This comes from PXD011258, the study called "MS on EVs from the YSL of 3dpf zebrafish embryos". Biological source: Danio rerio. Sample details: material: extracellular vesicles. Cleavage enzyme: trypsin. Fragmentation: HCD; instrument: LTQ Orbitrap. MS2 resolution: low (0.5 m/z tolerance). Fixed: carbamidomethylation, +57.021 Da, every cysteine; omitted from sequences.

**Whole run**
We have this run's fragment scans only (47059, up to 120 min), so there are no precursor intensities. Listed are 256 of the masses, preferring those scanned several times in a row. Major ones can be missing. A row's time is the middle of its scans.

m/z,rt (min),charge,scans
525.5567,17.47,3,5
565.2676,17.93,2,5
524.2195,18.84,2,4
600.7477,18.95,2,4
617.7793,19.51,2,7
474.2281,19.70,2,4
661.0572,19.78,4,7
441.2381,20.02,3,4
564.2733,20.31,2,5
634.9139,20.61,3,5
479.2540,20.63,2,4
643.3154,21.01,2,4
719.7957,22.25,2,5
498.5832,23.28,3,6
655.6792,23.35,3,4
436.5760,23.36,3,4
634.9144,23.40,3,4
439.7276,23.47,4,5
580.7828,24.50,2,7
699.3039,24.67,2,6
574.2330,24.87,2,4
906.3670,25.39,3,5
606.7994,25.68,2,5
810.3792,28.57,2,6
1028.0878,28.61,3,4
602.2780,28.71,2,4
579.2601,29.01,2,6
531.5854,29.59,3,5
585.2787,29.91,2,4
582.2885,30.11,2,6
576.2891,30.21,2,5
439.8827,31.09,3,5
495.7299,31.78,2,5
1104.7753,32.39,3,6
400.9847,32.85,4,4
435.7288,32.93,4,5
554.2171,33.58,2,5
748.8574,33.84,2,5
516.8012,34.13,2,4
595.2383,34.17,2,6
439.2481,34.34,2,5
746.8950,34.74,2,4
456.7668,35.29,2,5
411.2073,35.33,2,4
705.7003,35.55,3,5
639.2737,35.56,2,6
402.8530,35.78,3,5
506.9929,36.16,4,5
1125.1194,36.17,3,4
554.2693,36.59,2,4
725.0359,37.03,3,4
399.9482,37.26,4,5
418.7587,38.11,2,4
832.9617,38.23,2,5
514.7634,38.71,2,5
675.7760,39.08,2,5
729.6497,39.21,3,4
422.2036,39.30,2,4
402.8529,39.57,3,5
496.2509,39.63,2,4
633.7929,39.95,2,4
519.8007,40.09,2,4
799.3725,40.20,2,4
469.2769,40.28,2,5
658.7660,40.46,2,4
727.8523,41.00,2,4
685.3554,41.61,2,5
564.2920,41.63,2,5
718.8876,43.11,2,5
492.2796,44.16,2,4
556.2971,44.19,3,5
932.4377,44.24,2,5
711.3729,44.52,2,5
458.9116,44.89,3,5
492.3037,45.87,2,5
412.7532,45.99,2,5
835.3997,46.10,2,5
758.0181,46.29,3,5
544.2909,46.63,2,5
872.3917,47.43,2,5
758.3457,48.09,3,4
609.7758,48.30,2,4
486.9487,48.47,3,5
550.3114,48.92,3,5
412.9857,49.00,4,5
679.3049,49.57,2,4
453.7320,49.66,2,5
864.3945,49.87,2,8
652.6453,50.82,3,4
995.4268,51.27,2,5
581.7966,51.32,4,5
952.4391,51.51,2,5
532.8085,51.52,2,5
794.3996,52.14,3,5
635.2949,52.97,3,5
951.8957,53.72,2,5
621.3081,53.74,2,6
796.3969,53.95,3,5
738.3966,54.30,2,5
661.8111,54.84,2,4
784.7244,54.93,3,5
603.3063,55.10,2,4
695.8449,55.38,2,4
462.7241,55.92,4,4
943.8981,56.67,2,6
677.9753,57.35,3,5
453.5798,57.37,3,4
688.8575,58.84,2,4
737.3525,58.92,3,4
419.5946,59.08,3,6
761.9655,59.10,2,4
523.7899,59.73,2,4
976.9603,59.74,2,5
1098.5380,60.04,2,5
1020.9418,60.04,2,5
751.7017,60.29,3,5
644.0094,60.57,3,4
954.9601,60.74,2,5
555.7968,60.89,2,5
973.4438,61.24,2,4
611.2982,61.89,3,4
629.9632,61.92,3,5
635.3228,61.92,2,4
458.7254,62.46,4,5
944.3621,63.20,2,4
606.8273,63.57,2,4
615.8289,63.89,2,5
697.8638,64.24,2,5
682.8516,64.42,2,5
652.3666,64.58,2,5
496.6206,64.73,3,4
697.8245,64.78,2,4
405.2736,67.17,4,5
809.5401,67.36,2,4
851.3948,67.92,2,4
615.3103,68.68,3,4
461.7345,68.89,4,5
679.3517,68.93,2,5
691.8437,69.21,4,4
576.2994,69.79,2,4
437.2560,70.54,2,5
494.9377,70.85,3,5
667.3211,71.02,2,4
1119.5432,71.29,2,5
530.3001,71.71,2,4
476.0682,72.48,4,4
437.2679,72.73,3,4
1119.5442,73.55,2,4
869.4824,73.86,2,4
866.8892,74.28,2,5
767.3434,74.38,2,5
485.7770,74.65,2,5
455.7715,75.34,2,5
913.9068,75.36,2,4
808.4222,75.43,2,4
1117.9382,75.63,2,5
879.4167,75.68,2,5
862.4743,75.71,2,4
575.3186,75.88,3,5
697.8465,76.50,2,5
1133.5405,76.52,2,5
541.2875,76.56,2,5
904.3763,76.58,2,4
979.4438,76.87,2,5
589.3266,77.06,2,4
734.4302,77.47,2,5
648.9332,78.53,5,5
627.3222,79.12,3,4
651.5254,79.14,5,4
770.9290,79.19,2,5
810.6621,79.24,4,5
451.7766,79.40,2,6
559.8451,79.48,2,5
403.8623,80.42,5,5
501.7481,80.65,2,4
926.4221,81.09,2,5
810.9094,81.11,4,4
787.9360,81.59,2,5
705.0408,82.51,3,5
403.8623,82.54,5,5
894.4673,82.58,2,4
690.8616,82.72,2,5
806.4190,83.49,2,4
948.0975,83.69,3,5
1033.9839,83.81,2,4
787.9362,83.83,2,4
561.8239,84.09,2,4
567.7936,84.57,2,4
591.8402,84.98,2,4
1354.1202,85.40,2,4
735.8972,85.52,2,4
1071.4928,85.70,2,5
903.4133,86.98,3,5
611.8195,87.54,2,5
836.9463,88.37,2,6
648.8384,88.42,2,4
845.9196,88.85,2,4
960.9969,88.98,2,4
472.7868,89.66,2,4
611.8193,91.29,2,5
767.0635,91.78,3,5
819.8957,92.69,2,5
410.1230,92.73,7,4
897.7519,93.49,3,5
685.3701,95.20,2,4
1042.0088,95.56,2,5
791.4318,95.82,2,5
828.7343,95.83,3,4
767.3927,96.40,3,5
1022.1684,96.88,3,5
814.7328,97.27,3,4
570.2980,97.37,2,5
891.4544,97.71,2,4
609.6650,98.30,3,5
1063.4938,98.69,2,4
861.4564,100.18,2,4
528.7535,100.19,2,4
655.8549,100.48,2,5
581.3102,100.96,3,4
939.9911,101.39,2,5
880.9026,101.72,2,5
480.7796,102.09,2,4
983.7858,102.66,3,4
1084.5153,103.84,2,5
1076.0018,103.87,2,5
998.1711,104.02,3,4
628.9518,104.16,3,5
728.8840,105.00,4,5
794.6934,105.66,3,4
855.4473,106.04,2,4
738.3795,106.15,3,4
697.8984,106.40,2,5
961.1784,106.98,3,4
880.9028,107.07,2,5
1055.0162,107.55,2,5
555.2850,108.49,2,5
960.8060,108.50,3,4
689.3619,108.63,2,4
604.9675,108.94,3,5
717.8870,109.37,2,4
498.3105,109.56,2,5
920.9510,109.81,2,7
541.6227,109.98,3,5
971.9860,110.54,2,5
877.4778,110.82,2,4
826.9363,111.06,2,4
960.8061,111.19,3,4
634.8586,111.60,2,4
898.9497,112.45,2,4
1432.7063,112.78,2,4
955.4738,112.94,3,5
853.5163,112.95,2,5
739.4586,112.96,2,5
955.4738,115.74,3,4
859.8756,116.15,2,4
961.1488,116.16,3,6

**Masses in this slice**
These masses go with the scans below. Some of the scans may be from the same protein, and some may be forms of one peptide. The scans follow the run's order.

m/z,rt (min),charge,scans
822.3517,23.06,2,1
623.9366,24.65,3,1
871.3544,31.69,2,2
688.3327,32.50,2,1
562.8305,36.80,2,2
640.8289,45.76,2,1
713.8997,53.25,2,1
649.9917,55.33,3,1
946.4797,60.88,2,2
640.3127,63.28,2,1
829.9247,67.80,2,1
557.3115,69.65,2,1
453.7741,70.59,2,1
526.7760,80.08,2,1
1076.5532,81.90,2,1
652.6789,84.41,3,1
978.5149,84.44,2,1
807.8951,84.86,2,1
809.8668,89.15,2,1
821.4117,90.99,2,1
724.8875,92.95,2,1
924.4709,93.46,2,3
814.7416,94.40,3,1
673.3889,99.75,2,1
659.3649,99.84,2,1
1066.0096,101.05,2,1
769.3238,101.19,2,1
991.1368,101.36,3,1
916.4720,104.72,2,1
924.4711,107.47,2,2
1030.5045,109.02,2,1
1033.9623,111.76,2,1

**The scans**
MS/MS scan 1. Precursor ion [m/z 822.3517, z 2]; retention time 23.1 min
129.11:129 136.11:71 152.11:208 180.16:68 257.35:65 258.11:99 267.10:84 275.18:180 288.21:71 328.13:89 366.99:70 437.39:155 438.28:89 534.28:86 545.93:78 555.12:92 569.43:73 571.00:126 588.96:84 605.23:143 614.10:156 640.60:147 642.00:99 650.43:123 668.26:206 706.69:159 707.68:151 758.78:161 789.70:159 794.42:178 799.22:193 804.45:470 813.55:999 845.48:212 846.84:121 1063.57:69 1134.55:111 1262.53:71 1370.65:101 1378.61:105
Matches:
1) [Acetyl]-HSDQASMPDDTAAQK	highly likely
Ions assigned: y2 = 275.18, y8 = 845.48, y10 = 1063.57, y11 = 1134.55, y12 = 1262.53, b1 = 180.16, b2 = 267.10, b6 = 668.26, b7 = 799.22, y1-H2O = 129.11, y2-H2O = 257.35, y2-NH3 = 258.11, y3-H2O = 328.13, a1 = 152.11, precursor-H2O²⁺ = 813.55

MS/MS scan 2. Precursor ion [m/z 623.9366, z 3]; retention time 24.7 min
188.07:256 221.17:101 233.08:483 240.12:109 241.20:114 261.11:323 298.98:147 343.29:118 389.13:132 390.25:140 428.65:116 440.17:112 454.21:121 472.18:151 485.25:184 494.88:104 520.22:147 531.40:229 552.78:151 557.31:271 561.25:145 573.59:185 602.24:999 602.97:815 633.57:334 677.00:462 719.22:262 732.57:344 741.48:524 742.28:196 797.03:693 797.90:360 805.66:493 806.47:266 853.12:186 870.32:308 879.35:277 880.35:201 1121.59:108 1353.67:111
Matches:
1) MEQESGSLECAEESRK	almost certain
Ions assigned: y3 = 390.25, y6 = 719.22, y7 = 879.35, y7²⁺ = 440.17, y9 = 1121.59, y9²⁺ = 561.25, y11²⁺ = 633.57, y12²⁺ = 677.00, y13²⁺ = 741.48, y13³⁺ = 494.88, y14²⁺ = 805.66, y15²⁺ = 870.32, b2 = 261.11, b3 = 389.13, b11-H2O²⁺ = 602.97, a2 = 233.08, y7 iso1 = 880.35

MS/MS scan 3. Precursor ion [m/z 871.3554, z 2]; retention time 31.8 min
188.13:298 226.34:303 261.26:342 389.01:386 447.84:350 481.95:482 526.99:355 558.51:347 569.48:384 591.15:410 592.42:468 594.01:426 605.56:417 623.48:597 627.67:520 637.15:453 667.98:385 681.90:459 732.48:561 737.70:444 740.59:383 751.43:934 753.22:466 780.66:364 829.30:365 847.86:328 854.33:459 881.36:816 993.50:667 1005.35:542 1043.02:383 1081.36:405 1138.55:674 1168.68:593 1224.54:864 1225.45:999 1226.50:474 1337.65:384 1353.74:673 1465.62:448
Compared with scan 2, this peptide measures about 128.09 Da lighter. Shared peaks include scan 2's b2 and b3. Shifted by that mass, divided by the ion's charge: scan 2's y6 to 591.15 (y5 here), y7 to 751.43 (y6 here), y9 to 993.50 (y8 here), y11²⁺ to 569.48 (y10²⁺ here).
Matches:
1) MEQESGSLECAEESR	almost certain
Ions assigned: y5 = 591.15, y6 = 751.43, y8 = 993.50, y10²⁺ = 569.48, y11 = 1224.54, y12 = 1353.74, b2 = 261.26, b3 = 389.01

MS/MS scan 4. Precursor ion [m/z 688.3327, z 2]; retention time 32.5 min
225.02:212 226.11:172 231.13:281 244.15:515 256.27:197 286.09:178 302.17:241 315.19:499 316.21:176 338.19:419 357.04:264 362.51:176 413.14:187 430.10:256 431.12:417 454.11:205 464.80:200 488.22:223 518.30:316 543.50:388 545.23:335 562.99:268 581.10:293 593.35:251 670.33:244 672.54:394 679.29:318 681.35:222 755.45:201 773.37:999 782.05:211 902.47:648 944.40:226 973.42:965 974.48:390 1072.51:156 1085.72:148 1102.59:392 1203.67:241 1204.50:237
Matches:
1) ATTEAETEIDAPK	almost certain
Ions assigned: y2 = 244.15, y3 = 315.19, y4 = 430.10, y5 = 543.50, y6 = 672.54, y7 = 773.37, y8 = 902.47, y9 = 973.42, y10 = 1102.59, y11 = 1203.67, y4-NH3 = 413.14, y7-H2O = 755.45, y11-H2O²⁺ = 593.35, b3-H2O = 256.27, precursor-H2O²⁺ = 679.29, y9 iso1 = 974.48

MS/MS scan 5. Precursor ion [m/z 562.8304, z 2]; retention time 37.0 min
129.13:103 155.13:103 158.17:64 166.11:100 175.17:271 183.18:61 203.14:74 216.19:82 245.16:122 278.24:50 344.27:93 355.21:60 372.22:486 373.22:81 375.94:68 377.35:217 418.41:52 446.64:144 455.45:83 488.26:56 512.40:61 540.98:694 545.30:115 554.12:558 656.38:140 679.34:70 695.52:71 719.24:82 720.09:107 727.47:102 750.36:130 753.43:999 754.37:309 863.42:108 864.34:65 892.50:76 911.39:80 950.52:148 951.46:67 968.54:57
Matches:
1) TNRPPLALSR	almost certain
Ions assigned: y1 = 175.17, y6 = 656.38, y7 = 753.43, y7²⁺ = 377.35, y8²⁺ = 455.45, y9²⁺ = 512.40, b2 = 216.19, b3 = 372.22, b6 = 679.34, b7 = 750.36, b8 = 863.42, b9 = 950.52, y1-NH3 = 158.17, y2-NH3 = 245.16, y8-NH3 = 892.50, b3-NH3 = 355.21, a3 = 344.27, precursor-H2O²⁺ = 554.12, b3 iso1 = 373.22, y7 iso1 = 754.37, b8 iso1 = 864.34, b9 iso1 = 951.46

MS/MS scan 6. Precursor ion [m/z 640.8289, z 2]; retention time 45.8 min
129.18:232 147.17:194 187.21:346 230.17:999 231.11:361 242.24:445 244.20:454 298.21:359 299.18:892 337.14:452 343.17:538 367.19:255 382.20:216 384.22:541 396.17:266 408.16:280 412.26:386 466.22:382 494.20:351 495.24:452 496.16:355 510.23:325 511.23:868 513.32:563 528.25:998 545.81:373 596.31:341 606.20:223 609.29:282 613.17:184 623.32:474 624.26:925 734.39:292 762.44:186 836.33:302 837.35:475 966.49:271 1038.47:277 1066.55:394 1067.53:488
Matches:
1) LTTENINSNFK	highly likely
Ions assigned: y1 = 147.17, y3 = 408.16, y4 = 495.24, y5 = 609.29, y7 = 836.33, y9 = 1066.55, y1-H2O = 129.18, b3-H2O = 298.21, a2 = 187.21

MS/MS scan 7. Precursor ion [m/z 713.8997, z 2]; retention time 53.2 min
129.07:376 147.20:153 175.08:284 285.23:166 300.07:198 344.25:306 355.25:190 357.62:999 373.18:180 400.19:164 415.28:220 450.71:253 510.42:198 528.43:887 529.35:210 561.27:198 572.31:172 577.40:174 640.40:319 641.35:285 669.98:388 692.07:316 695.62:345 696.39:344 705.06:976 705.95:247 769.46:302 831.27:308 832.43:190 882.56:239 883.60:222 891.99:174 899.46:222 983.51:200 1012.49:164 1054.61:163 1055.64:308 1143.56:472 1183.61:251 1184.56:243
Matches:
1) DKEATLQLPGQVK	almost certain
Ions assigned: y1 = 147.20, y5 = 528.43, y7 = 769.46, y8 = 882.56, y9 = 983.51, y10 = 1054.61, y11 = 1183.61, b3 = 373.18, b8 = 899.46, y1-H2O = 129.07, b3-H2O = 355.25, b6-H2O = 640.40, precursor-H2O²⁺ = 705.06, y5 iso1 = 529.35

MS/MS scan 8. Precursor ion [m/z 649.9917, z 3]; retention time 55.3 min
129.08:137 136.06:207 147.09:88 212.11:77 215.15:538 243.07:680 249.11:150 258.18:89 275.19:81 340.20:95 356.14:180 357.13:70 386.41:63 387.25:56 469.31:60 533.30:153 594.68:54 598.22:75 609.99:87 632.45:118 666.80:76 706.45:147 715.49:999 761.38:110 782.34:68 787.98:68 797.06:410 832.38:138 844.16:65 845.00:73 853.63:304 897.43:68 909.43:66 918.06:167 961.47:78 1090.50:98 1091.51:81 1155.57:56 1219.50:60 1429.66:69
Matches:
1) LELYPNKEEAIDEEQK	almost certain
Ions assigned: y1 = 147.09, y2 = 275.19, y4 = 533.30, y6 = 761.38, y7 = 832.38, y8 = 961.47, y9 = 1090.50, y10²⁺ = 609.99, y11²⁺ = 666.80, y12 = 1429.66, y12²⁺ = 715.49, y13²⁺ = 797.06, y14²⁺ = 853.63, y15²⁺ = 918.06, b2 = 243.07, b3 = 356.14, y1-H2O = 129.08, y2-NH3 = 258.18, y12-H2O²⁺ = 706.45, y13-H2O²⁺ = 787.98, a2 = 215.15, imm(Y) = 136.06, y9 iso1 = 1091.51

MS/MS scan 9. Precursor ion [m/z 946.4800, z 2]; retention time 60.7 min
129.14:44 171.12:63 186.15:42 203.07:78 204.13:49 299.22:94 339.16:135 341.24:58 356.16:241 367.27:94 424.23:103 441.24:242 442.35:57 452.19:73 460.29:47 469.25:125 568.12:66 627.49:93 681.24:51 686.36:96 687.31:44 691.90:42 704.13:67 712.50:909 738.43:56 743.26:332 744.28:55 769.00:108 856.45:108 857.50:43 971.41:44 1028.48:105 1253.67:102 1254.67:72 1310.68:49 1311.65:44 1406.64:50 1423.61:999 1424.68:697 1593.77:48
Matches:
1) GLQGLP[Oxidation]GPQGDIGPEGAQGK	highly likely
Ions assigned: y2 = 204.13, y5 = 460.29, y7 = 686.36, y8 = 743.26, y9 = 856.45, y10 = 971.41, y11 = 1028.48, y13 = 1253.67, y13²⁺ = 627.49, y14 = 1310.68, y15 = 1423.61, y15²⁺ = 712.50, y16²⁺ = 769.00, y17 = 1593.77, b2 = 171.12, b3 = 299.22, b4 = 356.16, b5 = 469.25, y1-H2O = 129.14, y2-H2O = 186.15, y15-NH3 = 1406.64, b4-NH3 = 339.16, b5-NH3 = 452.19, a5 = 441.24, y7 iso1 = 687.31, y8 iso1 = 744.28, y9 iso1 = 857.50, y13 iso1 = 1254.67, y14 iso1 = 1311.65, y15 iso1 = 1424.68

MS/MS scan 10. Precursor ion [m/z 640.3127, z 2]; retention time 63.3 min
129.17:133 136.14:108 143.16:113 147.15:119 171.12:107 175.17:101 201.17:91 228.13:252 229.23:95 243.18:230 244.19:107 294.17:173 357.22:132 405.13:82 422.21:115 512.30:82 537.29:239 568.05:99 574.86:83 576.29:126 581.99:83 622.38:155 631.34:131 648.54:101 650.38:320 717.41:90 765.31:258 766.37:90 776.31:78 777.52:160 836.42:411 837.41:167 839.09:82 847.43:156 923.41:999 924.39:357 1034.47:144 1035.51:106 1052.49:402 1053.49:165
Matches:
1) GGLESADIDQFK	almost certain
Ions assigned: y1 = 147.15, y2 = 294.17, y3 = 422.21, y4 = 537.29, y5 = 650.38, y6 = 765.31, y7 = 836.42, y8 = 923.41, y9 = 1052.49, b3 = 228.13, b4 = 357.22, y1-H2O = 129.17, y3-NH3 = 405.13, y9-H2O = 1034.47, precursor-H2O²⁺ = 631.34, y6 iso1 = 766.37, y7 iso1 = 837.41, y8 iso1 = 924.39, y9 iso1 = 1053.49

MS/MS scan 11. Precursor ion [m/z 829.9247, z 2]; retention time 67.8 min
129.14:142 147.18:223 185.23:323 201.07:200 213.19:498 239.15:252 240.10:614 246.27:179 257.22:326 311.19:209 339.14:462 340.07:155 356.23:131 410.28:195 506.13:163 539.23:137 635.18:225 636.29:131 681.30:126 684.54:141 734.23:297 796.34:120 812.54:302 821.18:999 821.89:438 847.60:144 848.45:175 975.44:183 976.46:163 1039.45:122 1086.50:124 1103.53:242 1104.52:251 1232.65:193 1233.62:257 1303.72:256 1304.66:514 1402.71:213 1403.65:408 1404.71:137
Matches:
1) QQVAEQQLVEMEVK	almost certain
Ions assigned: y1 = 147.18, y2 = 246.27, y4 = 506.13, y5 = 635.18, y6 = 734.23, y7 = 847.60, y8 = 975.44, y9 = 1103.53, y10 = 1232.65, y11 = 1303.72, y12 = 1402.71, b2 = 257.22, b3 = 356.23, b6 = 684.54, b7 = 812.54, y1-H2O = 129.14, y9-NH3 = 1086.50, b2-H2O = 239.15, b2-NH3 = 240.10, b3-NH3 = 339.14, b4-NH3 = 410.28, b5-NH3 = 539.23, precursor-H2O²⁺ = 821.18, precursor-NH3²⁺ = 821.89

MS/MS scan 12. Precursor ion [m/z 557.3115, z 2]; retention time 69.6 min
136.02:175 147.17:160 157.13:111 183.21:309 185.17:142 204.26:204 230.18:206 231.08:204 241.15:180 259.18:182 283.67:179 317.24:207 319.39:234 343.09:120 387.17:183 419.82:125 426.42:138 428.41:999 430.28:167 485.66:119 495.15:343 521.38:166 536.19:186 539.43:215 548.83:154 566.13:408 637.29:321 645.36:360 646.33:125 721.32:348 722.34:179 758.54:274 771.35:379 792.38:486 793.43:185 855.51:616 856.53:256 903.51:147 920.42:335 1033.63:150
Matches:
1) EEPINTILGK	almost certain
Ions assigned: y1 = 147.17, y2 = 204.26, y3 = 317.24, y4 = 430.28, y6 = 645.36, y7 = 758.54, y8 = 855.51, y8²⁺ = 428.41, b2 = 259.18, b2-H2O = 241.15, y6 iso1 = 646.33, y8 iso1 = 856.53

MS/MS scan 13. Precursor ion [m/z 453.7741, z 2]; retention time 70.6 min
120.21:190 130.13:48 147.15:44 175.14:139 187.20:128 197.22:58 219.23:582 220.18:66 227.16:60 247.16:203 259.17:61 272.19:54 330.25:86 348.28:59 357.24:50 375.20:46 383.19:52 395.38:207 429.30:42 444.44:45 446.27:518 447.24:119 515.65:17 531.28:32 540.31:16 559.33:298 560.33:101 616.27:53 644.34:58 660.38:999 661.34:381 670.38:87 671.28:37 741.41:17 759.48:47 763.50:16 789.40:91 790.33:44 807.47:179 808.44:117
Matches:
1) VFTIGITR	almost certain
Ions assigned: y1 = 175.14, y4 = 446.27, y5 = 559.33, y6 = 660.38, y7 = 807.47, b2 = 247.16, b3 = 348.28, y2-NH3 = 259.17, y4-NH3 = 429.30, y7-H2O = 789.40, y7-H2O²⁺ = 395.38, b3-H2O = 330.25, a2 = 219.23, imm(F) = 120.21, y4 iso1 = 447.24, y5 iso1 = 560.33, y6 iso1 = 661.34, y7-H2O iso1 = 790.33, y7 iso1 = 808.44

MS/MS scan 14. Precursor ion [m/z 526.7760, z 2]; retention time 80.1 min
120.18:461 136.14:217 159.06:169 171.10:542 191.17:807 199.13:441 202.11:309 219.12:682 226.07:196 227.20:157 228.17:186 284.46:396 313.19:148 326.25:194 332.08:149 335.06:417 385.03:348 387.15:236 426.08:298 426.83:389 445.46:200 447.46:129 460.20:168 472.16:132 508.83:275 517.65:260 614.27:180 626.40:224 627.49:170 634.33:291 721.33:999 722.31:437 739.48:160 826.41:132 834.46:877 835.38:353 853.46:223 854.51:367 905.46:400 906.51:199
Matches:
1) FALSGLEMGK	almost certain
Ions assigned: y3 = 335.06, y6 = 634.33, y7 = 721.33, y8 = 834.46, y9 = 905.46, b2 = 219.12, b3 = 332.08, a2 = 191.17, precursor-H2O²⁺ = 517.65, y7 iso1 = 722.31, y8 iso1 = 835.38

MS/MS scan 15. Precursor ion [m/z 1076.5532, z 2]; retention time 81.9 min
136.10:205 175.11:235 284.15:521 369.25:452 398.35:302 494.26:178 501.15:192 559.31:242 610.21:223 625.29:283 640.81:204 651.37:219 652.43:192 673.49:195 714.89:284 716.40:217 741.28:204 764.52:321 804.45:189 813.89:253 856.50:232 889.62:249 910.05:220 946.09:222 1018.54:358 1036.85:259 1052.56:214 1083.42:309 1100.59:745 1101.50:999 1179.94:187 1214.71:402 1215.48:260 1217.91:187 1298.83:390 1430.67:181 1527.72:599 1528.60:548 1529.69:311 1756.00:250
Matches:
1) LGLINNPSENPSNENSLIAR	highly likely
Ions assigned: y1 = 175.11, y5 = 559.31, y6 = 673.49, y10 = 1100.59, y11 = 1214.71, y13 = 1430.67, y14 = 1527.72, y14²⁺ = 764.52, y16 = 1756.00, b3 = 284.15, b6 = 625.29, b10 = 1052.56, b5-NH3 = 494.26, a4 = 369.25, y14 iso1 = 1528.60

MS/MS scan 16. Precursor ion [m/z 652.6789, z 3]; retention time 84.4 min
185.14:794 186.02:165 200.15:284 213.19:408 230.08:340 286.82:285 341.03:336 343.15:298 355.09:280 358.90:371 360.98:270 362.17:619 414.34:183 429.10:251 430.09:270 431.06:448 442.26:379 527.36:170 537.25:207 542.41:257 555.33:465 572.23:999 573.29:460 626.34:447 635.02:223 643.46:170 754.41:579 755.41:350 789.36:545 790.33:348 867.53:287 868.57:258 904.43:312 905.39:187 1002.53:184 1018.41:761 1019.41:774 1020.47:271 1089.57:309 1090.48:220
Matches:
1) VITQIAQLANDGCPLSQK	almost certain
Ions assigned: y3 = 362.17, y5 = 572.23, y5²⁺ = 286.82, y7 = 789.36, y8 = 904.43, y9 = 1018.41, y10 = 1089.57, b2 = 213.19, b4 = 442.26, b5 = 555.33, b6 = 626.34, b7 = 754.41, b8 = 867.53, a2 = 185.14, a4 = 414.34, y5 iso1 = 573.29, b7 iso1 = 755.41, y7 iso1 = 790.33, y10 iso1 = 1090.48

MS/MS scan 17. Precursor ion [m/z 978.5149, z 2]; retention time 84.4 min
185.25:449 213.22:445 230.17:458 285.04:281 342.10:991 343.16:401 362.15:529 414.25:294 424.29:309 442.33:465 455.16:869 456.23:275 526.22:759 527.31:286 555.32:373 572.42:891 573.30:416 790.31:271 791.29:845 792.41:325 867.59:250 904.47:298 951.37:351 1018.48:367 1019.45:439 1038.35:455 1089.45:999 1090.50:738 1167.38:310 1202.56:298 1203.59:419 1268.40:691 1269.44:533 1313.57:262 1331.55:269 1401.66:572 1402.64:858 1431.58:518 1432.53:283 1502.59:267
The same neutral mass as scan 16, at another charge and at about the same time. The peaks in common include that scan's b4, b5, b8, y3, y5, y8, y9 and y10.
Matches:
1) VITQIAQLANDGCPLSQK	almost certain
Ions assigned: y3 = 362.15, y5 = 572.42, y8 = 904.47, y9 = 1018.48, y10 = 1089.45, y11 = 1202.56, y13 = 1401.66, b2 = 213.22, b4 = 442.33, b5 = 555.32, b8 = 867.59, y12-NH3 = 1313.57, b4-H2O = 424.29, a2 = 185.25, a4 = 414.25, y5 iso1 = 573.30, y10 iso1 = 1090.50

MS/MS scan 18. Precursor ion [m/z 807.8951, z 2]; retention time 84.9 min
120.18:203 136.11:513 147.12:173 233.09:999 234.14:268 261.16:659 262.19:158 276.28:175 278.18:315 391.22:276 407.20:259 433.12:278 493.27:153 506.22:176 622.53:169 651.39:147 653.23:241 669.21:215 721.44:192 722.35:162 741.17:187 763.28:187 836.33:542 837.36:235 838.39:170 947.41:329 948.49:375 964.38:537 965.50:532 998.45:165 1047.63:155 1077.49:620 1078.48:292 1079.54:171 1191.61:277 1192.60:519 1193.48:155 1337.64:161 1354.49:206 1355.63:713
Matches:
1) FLYNLQDTNVMEK	almost certain
Ions assigned: y1 = 147.12, y2 = 276.28, y3 = 407.20, y4 = 506.22, y6 = 721.44, y7 = 836.33, y8 = 964.38, y9 = 1077.49, y10 = 1191.61, y11 = 1354.49, b2 = 261.16, b5 = 651.39, y8-NH3 = 947.41, y11-NH3 = 1337.64, a2 = 233.09, imm(Y) = 136.11, y7 iso1 = 837.36, y9 iso1 = 1078.48

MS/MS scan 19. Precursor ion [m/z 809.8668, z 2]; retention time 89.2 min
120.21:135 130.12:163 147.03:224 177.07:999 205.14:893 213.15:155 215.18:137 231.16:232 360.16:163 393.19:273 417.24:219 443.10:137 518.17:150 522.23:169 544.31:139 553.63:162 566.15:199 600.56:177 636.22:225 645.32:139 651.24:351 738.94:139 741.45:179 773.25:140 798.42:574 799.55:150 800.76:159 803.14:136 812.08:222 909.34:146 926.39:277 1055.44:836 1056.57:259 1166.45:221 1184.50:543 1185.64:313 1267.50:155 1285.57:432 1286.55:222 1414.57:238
Matches:
1) GFETEEQFEEFVK	almost certain
Ions assigned: y1 = 147.03, y3 = 393.19, y4 = 522.23, y5 = 651.24, y6 = 798.42, y7 = 926.39, y8 = 1055.44, y9 = 1184.50, y10 = 1285.57, y11 = 1414.57, b2 = 205.14, y1-NH3 = 130.12, y7-NH3 = 909.34, y9-H2O = 1166.45, y10-H2O = 1267.50, b4-H2O = 417.24, a2 = 177.07, precursor-H2O²⁺ = 800.76, imm(F) = 120.21, y6 iso1 = 799.55, y8 iso1 = 1056.57, y9 iso1 = 1185.64, y10 iso1 = 1286.55

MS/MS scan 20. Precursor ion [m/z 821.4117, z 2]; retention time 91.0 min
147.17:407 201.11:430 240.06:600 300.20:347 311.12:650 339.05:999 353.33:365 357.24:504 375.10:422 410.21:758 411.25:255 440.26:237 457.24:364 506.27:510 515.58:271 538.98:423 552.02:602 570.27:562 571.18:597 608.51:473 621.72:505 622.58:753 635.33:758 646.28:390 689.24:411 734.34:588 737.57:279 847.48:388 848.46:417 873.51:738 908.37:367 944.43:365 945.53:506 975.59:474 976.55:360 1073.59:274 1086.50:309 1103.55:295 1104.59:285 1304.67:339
Relative to scan 11, the neutral mass is about 17.03 Da lighter. The peaks in common include that scan's y1, y4, y5, y6, y7, y8 and y9. Moved by the same mass: scan 11's b2 to 240.06, b3 to 339.05.
Matches:
1) [Gln->pyro-Glu]-QQVAEQQLVEMEVK	almost certain
Ions assigned: y1 = 147.17, y3 = 375.10, y4 = 506.27, y5 = 635.33, y6 = 734.34, y7 = 847.48, y8 = 975.59, y9 = 1103.55, b2 = 240.06, b3 = 339.05, b4 = 410.21, b8 = 908.37, a3 = 311.12, b4 iso1 = 411.25, y8 iso1 = 976.55

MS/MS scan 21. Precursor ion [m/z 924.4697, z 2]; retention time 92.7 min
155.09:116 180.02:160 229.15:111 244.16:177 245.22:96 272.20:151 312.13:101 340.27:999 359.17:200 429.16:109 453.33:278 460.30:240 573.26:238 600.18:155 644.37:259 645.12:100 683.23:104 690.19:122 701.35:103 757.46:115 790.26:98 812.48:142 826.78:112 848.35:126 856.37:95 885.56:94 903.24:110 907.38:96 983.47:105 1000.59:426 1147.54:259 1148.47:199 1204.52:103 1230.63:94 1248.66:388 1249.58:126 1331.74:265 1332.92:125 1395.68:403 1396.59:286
Matches:
1) [Delta:H(2)C(2)]-AGGQIM[Oxidation]TFDQLALTSPR	highly likely
Ions assigned: y2 = 272.20, y3 = 359.17, y4 = 460.30, y5 = 573.26, y6 = 644.37, y7 = 757.46, y8 = 885.56, y9 = 1000.59, y10 = 1147.54, y11 = 1248.66, y12 = 1395.68, b2 = 155.09, b4 = 340.27, b5 = 453.33, b6 = 600.18, b7 = 701.35, b8 = 848.35, b11 = 1204.52, y9-NH3 = 983.47, y11-H2O = 1230.63, b7-H2O = 683.23, a4 = 312.13, y10 iso1 = 1148.47, y11 iso1 = 1249.58, y12 iso1 = 1396.59

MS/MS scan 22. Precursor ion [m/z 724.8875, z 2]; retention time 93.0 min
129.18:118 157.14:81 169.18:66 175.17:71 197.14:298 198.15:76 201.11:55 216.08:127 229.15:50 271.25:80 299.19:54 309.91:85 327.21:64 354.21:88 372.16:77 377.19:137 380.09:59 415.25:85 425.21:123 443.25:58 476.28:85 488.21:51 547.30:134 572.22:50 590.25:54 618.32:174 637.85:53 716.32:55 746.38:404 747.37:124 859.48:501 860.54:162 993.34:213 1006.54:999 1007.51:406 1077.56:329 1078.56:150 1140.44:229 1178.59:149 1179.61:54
Matches: no peptide assigned

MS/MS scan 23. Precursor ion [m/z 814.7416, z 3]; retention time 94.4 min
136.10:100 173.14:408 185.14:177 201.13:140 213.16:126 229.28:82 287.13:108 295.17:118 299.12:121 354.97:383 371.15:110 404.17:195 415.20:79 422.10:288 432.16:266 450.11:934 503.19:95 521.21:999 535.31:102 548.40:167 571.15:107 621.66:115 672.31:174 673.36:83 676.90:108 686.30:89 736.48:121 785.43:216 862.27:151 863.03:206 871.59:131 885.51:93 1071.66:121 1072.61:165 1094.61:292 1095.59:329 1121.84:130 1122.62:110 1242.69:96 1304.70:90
Matches:
1) SLDGSEIQNQEFPLVIHTVCR	highly likely
Ions assigned: y4 = 535.31, y5 = 672.31, y6 = 785.43, y9 = 1094.61, y10²⁺ = 621.66, y11²⁺ = 686.30, y19²⁺ = 1121.84, b2 = 201.13, b6²⁺ = 295.17, b10 = 1072.61, y11-H2O²⁺ = 676.90, b6-H2O = 571.15, a2 = 173.14, y5 iso1 = 673.36

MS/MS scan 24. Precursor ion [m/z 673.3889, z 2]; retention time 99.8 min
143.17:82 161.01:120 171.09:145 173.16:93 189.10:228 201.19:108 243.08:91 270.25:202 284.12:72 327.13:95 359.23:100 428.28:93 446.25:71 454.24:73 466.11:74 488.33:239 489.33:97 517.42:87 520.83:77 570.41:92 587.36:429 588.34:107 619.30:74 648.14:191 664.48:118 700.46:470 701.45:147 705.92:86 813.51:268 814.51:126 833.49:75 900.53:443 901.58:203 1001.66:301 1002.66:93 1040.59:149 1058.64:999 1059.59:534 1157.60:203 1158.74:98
Matches:
1) STVGTSLLVELAR	almost certain
Ions assigned: y3 = 359.23, y4 = 488.33, y5 = 587.36, y6 = 700.46, y7 = 813.51, y8 = 900.53, y9 = 1001.66, y10 = 1058.64, y11 = 1157.60, b2 = 189.10, b5 = 446.25, y10-H2O = 1040.59, y10-H2O²⁺ = 520.83, b2-H2O = 171.09, b3-H2O = 270.25, b4-H2O = 327.13, b5-H2O = 428.28, a2 = 161.01, y5-NH3 or y11-H2O²⁺ = 570.41, precursor-H2O²⁺ = 664.48, y4 iso1 = 489.33, y5 iso1 = 588.34, y6 iso1 = 701.45, y7 iso1 = 814.51, y8 iso1 = 901.58, y9 iso1 = 1002.66, y10 iso1 = 1059.59, y11 iso1 = 1158.74

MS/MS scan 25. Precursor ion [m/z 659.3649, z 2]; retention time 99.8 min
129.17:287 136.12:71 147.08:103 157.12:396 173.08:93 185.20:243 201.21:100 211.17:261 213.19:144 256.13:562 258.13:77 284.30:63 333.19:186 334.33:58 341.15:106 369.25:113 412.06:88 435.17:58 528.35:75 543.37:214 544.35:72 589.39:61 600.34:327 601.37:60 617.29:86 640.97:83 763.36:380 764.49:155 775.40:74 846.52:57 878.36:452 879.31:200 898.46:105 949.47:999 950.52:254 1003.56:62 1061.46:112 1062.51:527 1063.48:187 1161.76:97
Matches:
1) GVVLADYGPLWK	almost certain
Ions assigned: y1 = 147.08, y2 = 333.19, y4 = 543.37, y5 = 600.34, y6 = 763.36, y7 = 878.36, y8 = 949.47, y9 = 1062.51, y10 = 1161.76, b2 = 157.12, b3 = 256.13, b4 = 369.25, b8 = 775.40, a4 = 341.15, a2 or y1-H2O = 129.17, imm(Y) = 136.12, y4 iso1 = 544.35, y5 iso1 = 601.37, y6 iso1 = 764.49, y7 iso1 = 879.31, y8 iso1 = 950.52, y9 iso1 = 1063.48

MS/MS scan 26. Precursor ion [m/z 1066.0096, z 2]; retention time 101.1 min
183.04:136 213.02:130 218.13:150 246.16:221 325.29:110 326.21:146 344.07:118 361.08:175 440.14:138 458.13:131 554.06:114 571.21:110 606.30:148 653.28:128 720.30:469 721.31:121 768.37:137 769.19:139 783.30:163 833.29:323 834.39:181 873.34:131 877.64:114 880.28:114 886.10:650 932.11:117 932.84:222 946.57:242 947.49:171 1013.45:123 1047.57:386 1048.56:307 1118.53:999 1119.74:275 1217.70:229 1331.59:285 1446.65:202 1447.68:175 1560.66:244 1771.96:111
Matches:
1) NMDPLNDNVATLLNQSTDR	almost certain
Ions assigned: y5 = 606.30, y6 = 720.30, y7 = 833.29, y8 = 946.57, y9 = 1047.57, y10 = 1118.53, y11 = 1217.70, y12 = 1331.59, y13 = 1446.65, y14 = 1560.66, y16²⁺ = 886.10, b2 = 246.16, b3 = 361.08, b4 = 458.13, b5 = 571.21, b9 = 1013.45, b3-NH3 = 344.07, b4-H2O = 440.14, b5-NH3 = 554.06, b7-NH3 = 783.30, a2 = 218.13, y6 iso1 = 721.31, y7 iso1 = 834.39, y8 iso1 = 947.49, y9 iso1 = 1048.56, y13 iso1 = 1447.68

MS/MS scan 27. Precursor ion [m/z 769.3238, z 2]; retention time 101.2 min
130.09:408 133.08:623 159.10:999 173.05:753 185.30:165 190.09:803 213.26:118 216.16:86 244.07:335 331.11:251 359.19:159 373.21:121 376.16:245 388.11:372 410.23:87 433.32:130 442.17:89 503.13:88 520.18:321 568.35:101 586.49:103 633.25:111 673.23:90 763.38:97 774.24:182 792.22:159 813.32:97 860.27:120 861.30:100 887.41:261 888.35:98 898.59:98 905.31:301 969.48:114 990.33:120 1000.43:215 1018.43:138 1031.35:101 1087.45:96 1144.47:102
Matches: unidentified

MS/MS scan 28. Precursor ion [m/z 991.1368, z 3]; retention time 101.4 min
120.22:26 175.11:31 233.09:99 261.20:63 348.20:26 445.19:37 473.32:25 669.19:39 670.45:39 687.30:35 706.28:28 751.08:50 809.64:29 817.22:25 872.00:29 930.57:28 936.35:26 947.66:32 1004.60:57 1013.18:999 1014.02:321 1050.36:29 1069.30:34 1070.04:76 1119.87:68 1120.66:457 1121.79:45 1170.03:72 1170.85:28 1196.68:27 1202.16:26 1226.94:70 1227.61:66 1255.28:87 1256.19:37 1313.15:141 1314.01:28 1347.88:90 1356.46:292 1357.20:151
Matches:
1) FLSN[Deamidated]GNVTIPGQQDRDMYVETVEAMR	about even
2) FLSNGNVTIPGQ[Deamidated]QDRDMYVETVEAMR	less likely
3) FLSNGNVTIPGQQ[Deamidated]DRDMYVETVEAMR	less likely
4) FLSNGN[Deamidated]VTIPGQQDRDMYVETVEAMR	less likely
Ions assigned (top candidate): y1 = 175.11, y6 = 706.28, y14²⁺ = 872.00, y17²⁺ = 1013.18, y21²⁺ = 1226.94, y22²⁺ = 1255.28, y24²⁺ = 1356.46, b2 = 261.20, b3 = 348.20, b9 = 947.66, b4-H2O = 445.19, b9-NH3 = 930.57, b13-H2O²⁺ = 670.45, a2 = 233.09

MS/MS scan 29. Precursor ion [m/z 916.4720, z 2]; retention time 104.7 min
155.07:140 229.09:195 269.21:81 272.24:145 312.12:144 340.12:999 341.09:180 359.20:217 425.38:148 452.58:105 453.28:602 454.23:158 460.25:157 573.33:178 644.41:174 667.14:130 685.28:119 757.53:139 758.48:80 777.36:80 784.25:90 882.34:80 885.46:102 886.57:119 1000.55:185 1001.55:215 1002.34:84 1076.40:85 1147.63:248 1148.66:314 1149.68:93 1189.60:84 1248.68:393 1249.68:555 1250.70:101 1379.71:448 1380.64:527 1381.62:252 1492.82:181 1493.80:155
Compared with scan 21, this peptide measures about 16.00 Da lighter. Shared peaks include that scan's y4, y5, y6, y7, y8, y9, y10 and y11. Shifted by that mass: that scan's b7 to 685.28, y12 to 1379.71.
Matches:
1) [Delta:H(2)C(2)]-AGGQIMTFDQLALTSPR	highly likely
Ions assigned: y2 = 272.24, y3 = 359.20, y4 = 460.25, y5 = 573.33, y6 = 644.41, y7 = 757.53, y8 = 885.46, y9 = 1000.55, y10 = 1147.63, y11 = 1248.68, y12 = 1379.71, y13 = 1492.82, b2 = 155.07, b4 = 340.12, b5 = 453.28, b7 = 685.28, a4 = 312.12, b5 iso1 = 454.23, y7 iso1 = 758.48, y13 iso1 = 1493.80

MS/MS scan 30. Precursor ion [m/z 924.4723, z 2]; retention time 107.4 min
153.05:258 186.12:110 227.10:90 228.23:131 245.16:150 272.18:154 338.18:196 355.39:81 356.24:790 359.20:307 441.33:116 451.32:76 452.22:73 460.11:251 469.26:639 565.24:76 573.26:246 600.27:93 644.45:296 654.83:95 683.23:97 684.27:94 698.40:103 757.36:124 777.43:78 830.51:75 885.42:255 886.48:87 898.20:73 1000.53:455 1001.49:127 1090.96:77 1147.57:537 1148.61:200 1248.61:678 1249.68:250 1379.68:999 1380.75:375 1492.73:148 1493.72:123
Relative to scan 29, this peptide measures about 16.00 Da heavier. The peaks in common include that scan's y6, y7, y8, y9, y10, y11, y12 and y13. Shifted by that mass: scan 29's b4 to 356.24, b5 to 469.26.
Matches:
1) [Acetyl]-AGGQIMTFDQLALTSPR	about even
Ions assigned: y2 = 272.18, y3 = 359.20, y4 = 460.11, y5 = 573.26, y6 = 644.45, y7 = 757.36, y8 = 885.42, y9 = 1000.53, y10 = 1147.57, y11 = 1248.61, y12 = 1379.68, y13 = 1492.73, b3 = 228.23, b4 = 356.24, b5 = 469.26, b6 = 600.27, y10-H2O²⁺ = 565.24, b2-H2O = 153.05, b4-H2O = 338.18, b5-H2O = 451.32, b7-H2O = 683.23, a5 = 441.33, y8 iso1 = 886.48, y9 iso1 = 1001.49, y10 iso1 = 1148.61, y11 iso1 = 1249.68, y12 iso1 = 1380.75, y13 iso1 = 1493.72

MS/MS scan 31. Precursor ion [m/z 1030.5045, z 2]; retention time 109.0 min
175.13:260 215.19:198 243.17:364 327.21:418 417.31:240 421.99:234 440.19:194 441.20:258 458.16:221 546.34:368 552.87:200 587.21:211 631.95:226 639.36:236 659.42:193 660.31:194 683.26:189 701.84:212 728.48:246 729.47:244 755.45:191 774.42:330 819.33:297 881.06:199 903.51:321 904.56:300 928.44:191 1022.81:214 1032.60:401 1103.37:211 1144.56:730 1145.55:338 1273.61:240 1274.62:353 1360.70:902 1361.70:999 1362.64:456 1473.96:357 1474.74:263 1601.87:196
Matches:
1) ELESQLSELQEDLELER	almost certain
Ions assigned: y1 = 175.13, y3 = 417.31, y4 = 546.34, y5 = 659.42, y6 = 774.42, y7 = 903.51, y9 = 1144.56, y10 = 1273.61, y11 = 1360.70, y12 = 1473.96, y13 = 1601.87, b2 = 243.17, b5 = 587.21, y12-H2O²⁺ = 728.48, b4-H2O = 441.20, b6-NH3 = 683.26, a2 = 215.19, y9 iso1 = 1145.55

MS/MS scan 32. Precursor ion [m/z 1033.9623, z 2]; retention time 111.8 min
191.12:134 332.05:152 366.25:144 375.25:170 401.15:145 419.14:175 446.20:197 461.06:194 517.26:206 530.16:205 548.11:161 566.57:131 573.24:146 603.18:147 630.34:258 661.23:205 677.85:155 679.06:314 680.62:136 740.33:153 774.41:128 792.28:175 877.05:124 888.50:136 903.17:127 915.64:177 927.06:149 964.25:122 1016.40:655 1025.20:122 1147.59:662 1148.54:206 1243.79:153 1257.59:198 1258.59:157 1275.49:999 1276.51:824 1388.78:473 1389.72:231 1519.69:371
Matches:
1) SMEAEMIQMQEELAAAER	almost certain
Ions assigned: y3 = 375.25, y4 = 446.20, y5 = 517.26, y6 = 630.34, y8 = 888.50, y9 = 1016.40, y10 = 1147.59, y11 = 1275.49, y12 = 1388.78, y13 = 1519.69, b4 = 419.14, b5 = 548.11, b6 = 679.06, b7 = 792.28, y11-H2O = 1257.59, b4-H2O = 401.15, b5-H2O = 530.16, b6-H2O = 661.23, b7-H2O = 774.41, b8-NH3 = 903.17, a2 = 191.12, precursor-H2O²⁺ = 1025.20, y10 iso1 = 1148.54, y11-H2O iso1 = 1258.59, y11 iso1 = 1276.51, y12 iso1 = 1389.72

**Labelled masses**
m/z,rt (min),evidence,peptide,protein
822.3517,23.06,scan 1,[Acetyl]-HSDQASMPDDTAAQK,myh9b
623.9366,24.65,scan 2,MEQESGSLECAEESRK,myh9b
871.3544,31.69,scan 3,MEQESGSLECAEESR,myh9b
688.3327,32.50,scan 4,ATTEAETEIDAPK,tnn
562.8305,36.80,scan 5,TNRPPLALSR,rpl18
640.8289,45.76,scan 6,LTTENINSNFK,tfr1a
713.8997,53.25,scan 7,DKEATLQLPGQVK,lnpep
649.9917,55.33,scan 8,LELYPNKEEAIDEEQK,tm9sf4
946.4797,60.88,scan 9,GLQGLP[Oxidation]GPQGDIGPEGAQGK,col28a2a
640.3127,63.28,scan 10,GGLESADIDQFK,tfr1a
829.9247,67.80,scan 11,QQVAEQQLVEMEVK,myh9b
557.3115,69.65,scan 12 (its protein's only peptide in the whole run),EEPINTILGK,dcaf13 (rests on one peptide)
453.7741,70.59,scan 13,VFTIGITR,col28a2a
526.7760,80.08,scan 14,FALSGLEMGK,tnn
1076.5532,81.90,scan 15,LGLINNPSENPSNENSLIAR,uggt1
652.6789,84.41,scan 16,VITQIAQLANDGCPLSQK,col28a2a
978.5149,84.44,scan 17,VITQIAQLANDGCPLSQK,col28a2a
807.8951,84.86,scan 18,FLYNLQDTNVMEK,col28a2a
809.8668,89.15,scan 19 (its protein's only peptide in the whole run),GFETEEQFEEFVK,abca3b (rests on one peptide)
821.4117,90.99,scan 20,[Gln->pyro-Glu]-QQVAEQQLVEMEVK,myh9b
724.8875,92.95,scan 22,unknown,-
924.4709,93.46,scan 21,[Delta:H(2)C(2)]-AGGQIM[Oxidation]TFDQLALTSPR,rpl18
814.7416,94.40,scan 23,SLDGSEIQNQEFPLVIHTVCR,lnpep
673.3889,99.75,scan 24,STVGTSLLVELAR,tfr1a
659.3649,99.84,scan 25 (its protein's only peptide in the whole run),GVVLADYGPLWK,cyp2x7 (rests on one peptide)
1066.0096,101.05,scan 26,NMDPLNDNVATLLNQSTDR,myh9b
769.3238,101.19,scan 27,unknown,-
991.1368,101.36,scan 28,FLSN[Deamidated]GNVTIPGQQDRDMYVETVEAMR (site uncertain),myh9b
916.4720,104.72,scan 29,[Delta:H(2)C(2)]-AGGQIMTFDQLALTSPR,rpl18
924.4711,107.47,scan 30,[Acetyl]-AGGQIMTFDQLALTSPR (uncertain),"rpl18, if the peptide is right"
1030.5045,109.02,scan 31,ELESQLSELQEDLELER,myh9b
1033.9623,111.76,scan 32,SMEAEMIQMQEELAAAER,myh9b

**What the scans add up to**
- Scans 1, 2, 3, 11, 20, 26, 28, 31 and 32: 8 peptides of Myosin-9 isoform X1 (myh9b, A0AC58J082). These scans cover residues 307-332, 364-378, 593-611, 864-877, 1111-1127, 1376-1391 and 1680-1697 of its 1960 residues.
- Scans 4 and 14: 2 peptides of Tenascin N (tnn, F1QSR3). These scans cover residues 690-702 and 753-762 of its 1020 residues.
- Scans 5, 21 and 29: 2 peptides of Ribosomal protein L18 (rpl18, Q6DGL0). These scans cover residues 56-65 and 116-132 of its 182 residues. Scan 30 may belong here too.
- Scans 6, 10 and 24: 3 peptides of Transferrin receptor protein 1 (tfr1a, Q5MPX4). These scans cover residues 138-148, 418-430 and 731-742 of its 770 residues.
- Scans 7 and 23: 2 peptides of Leucyl-cystinyl aminopeptidase (lnpep, A0A2R8QBK0). These scans cover residues 677-689 and 914-934 of its 1026 residues.
- Scans 9, 13, 16, 17 and 18: 4 peptides of Collagen alpha-1(XXVIII) chain (col28a2a, F1QAB3). These scans cover residues 197-204, 226-256 and 340-359 of its 1208 residues.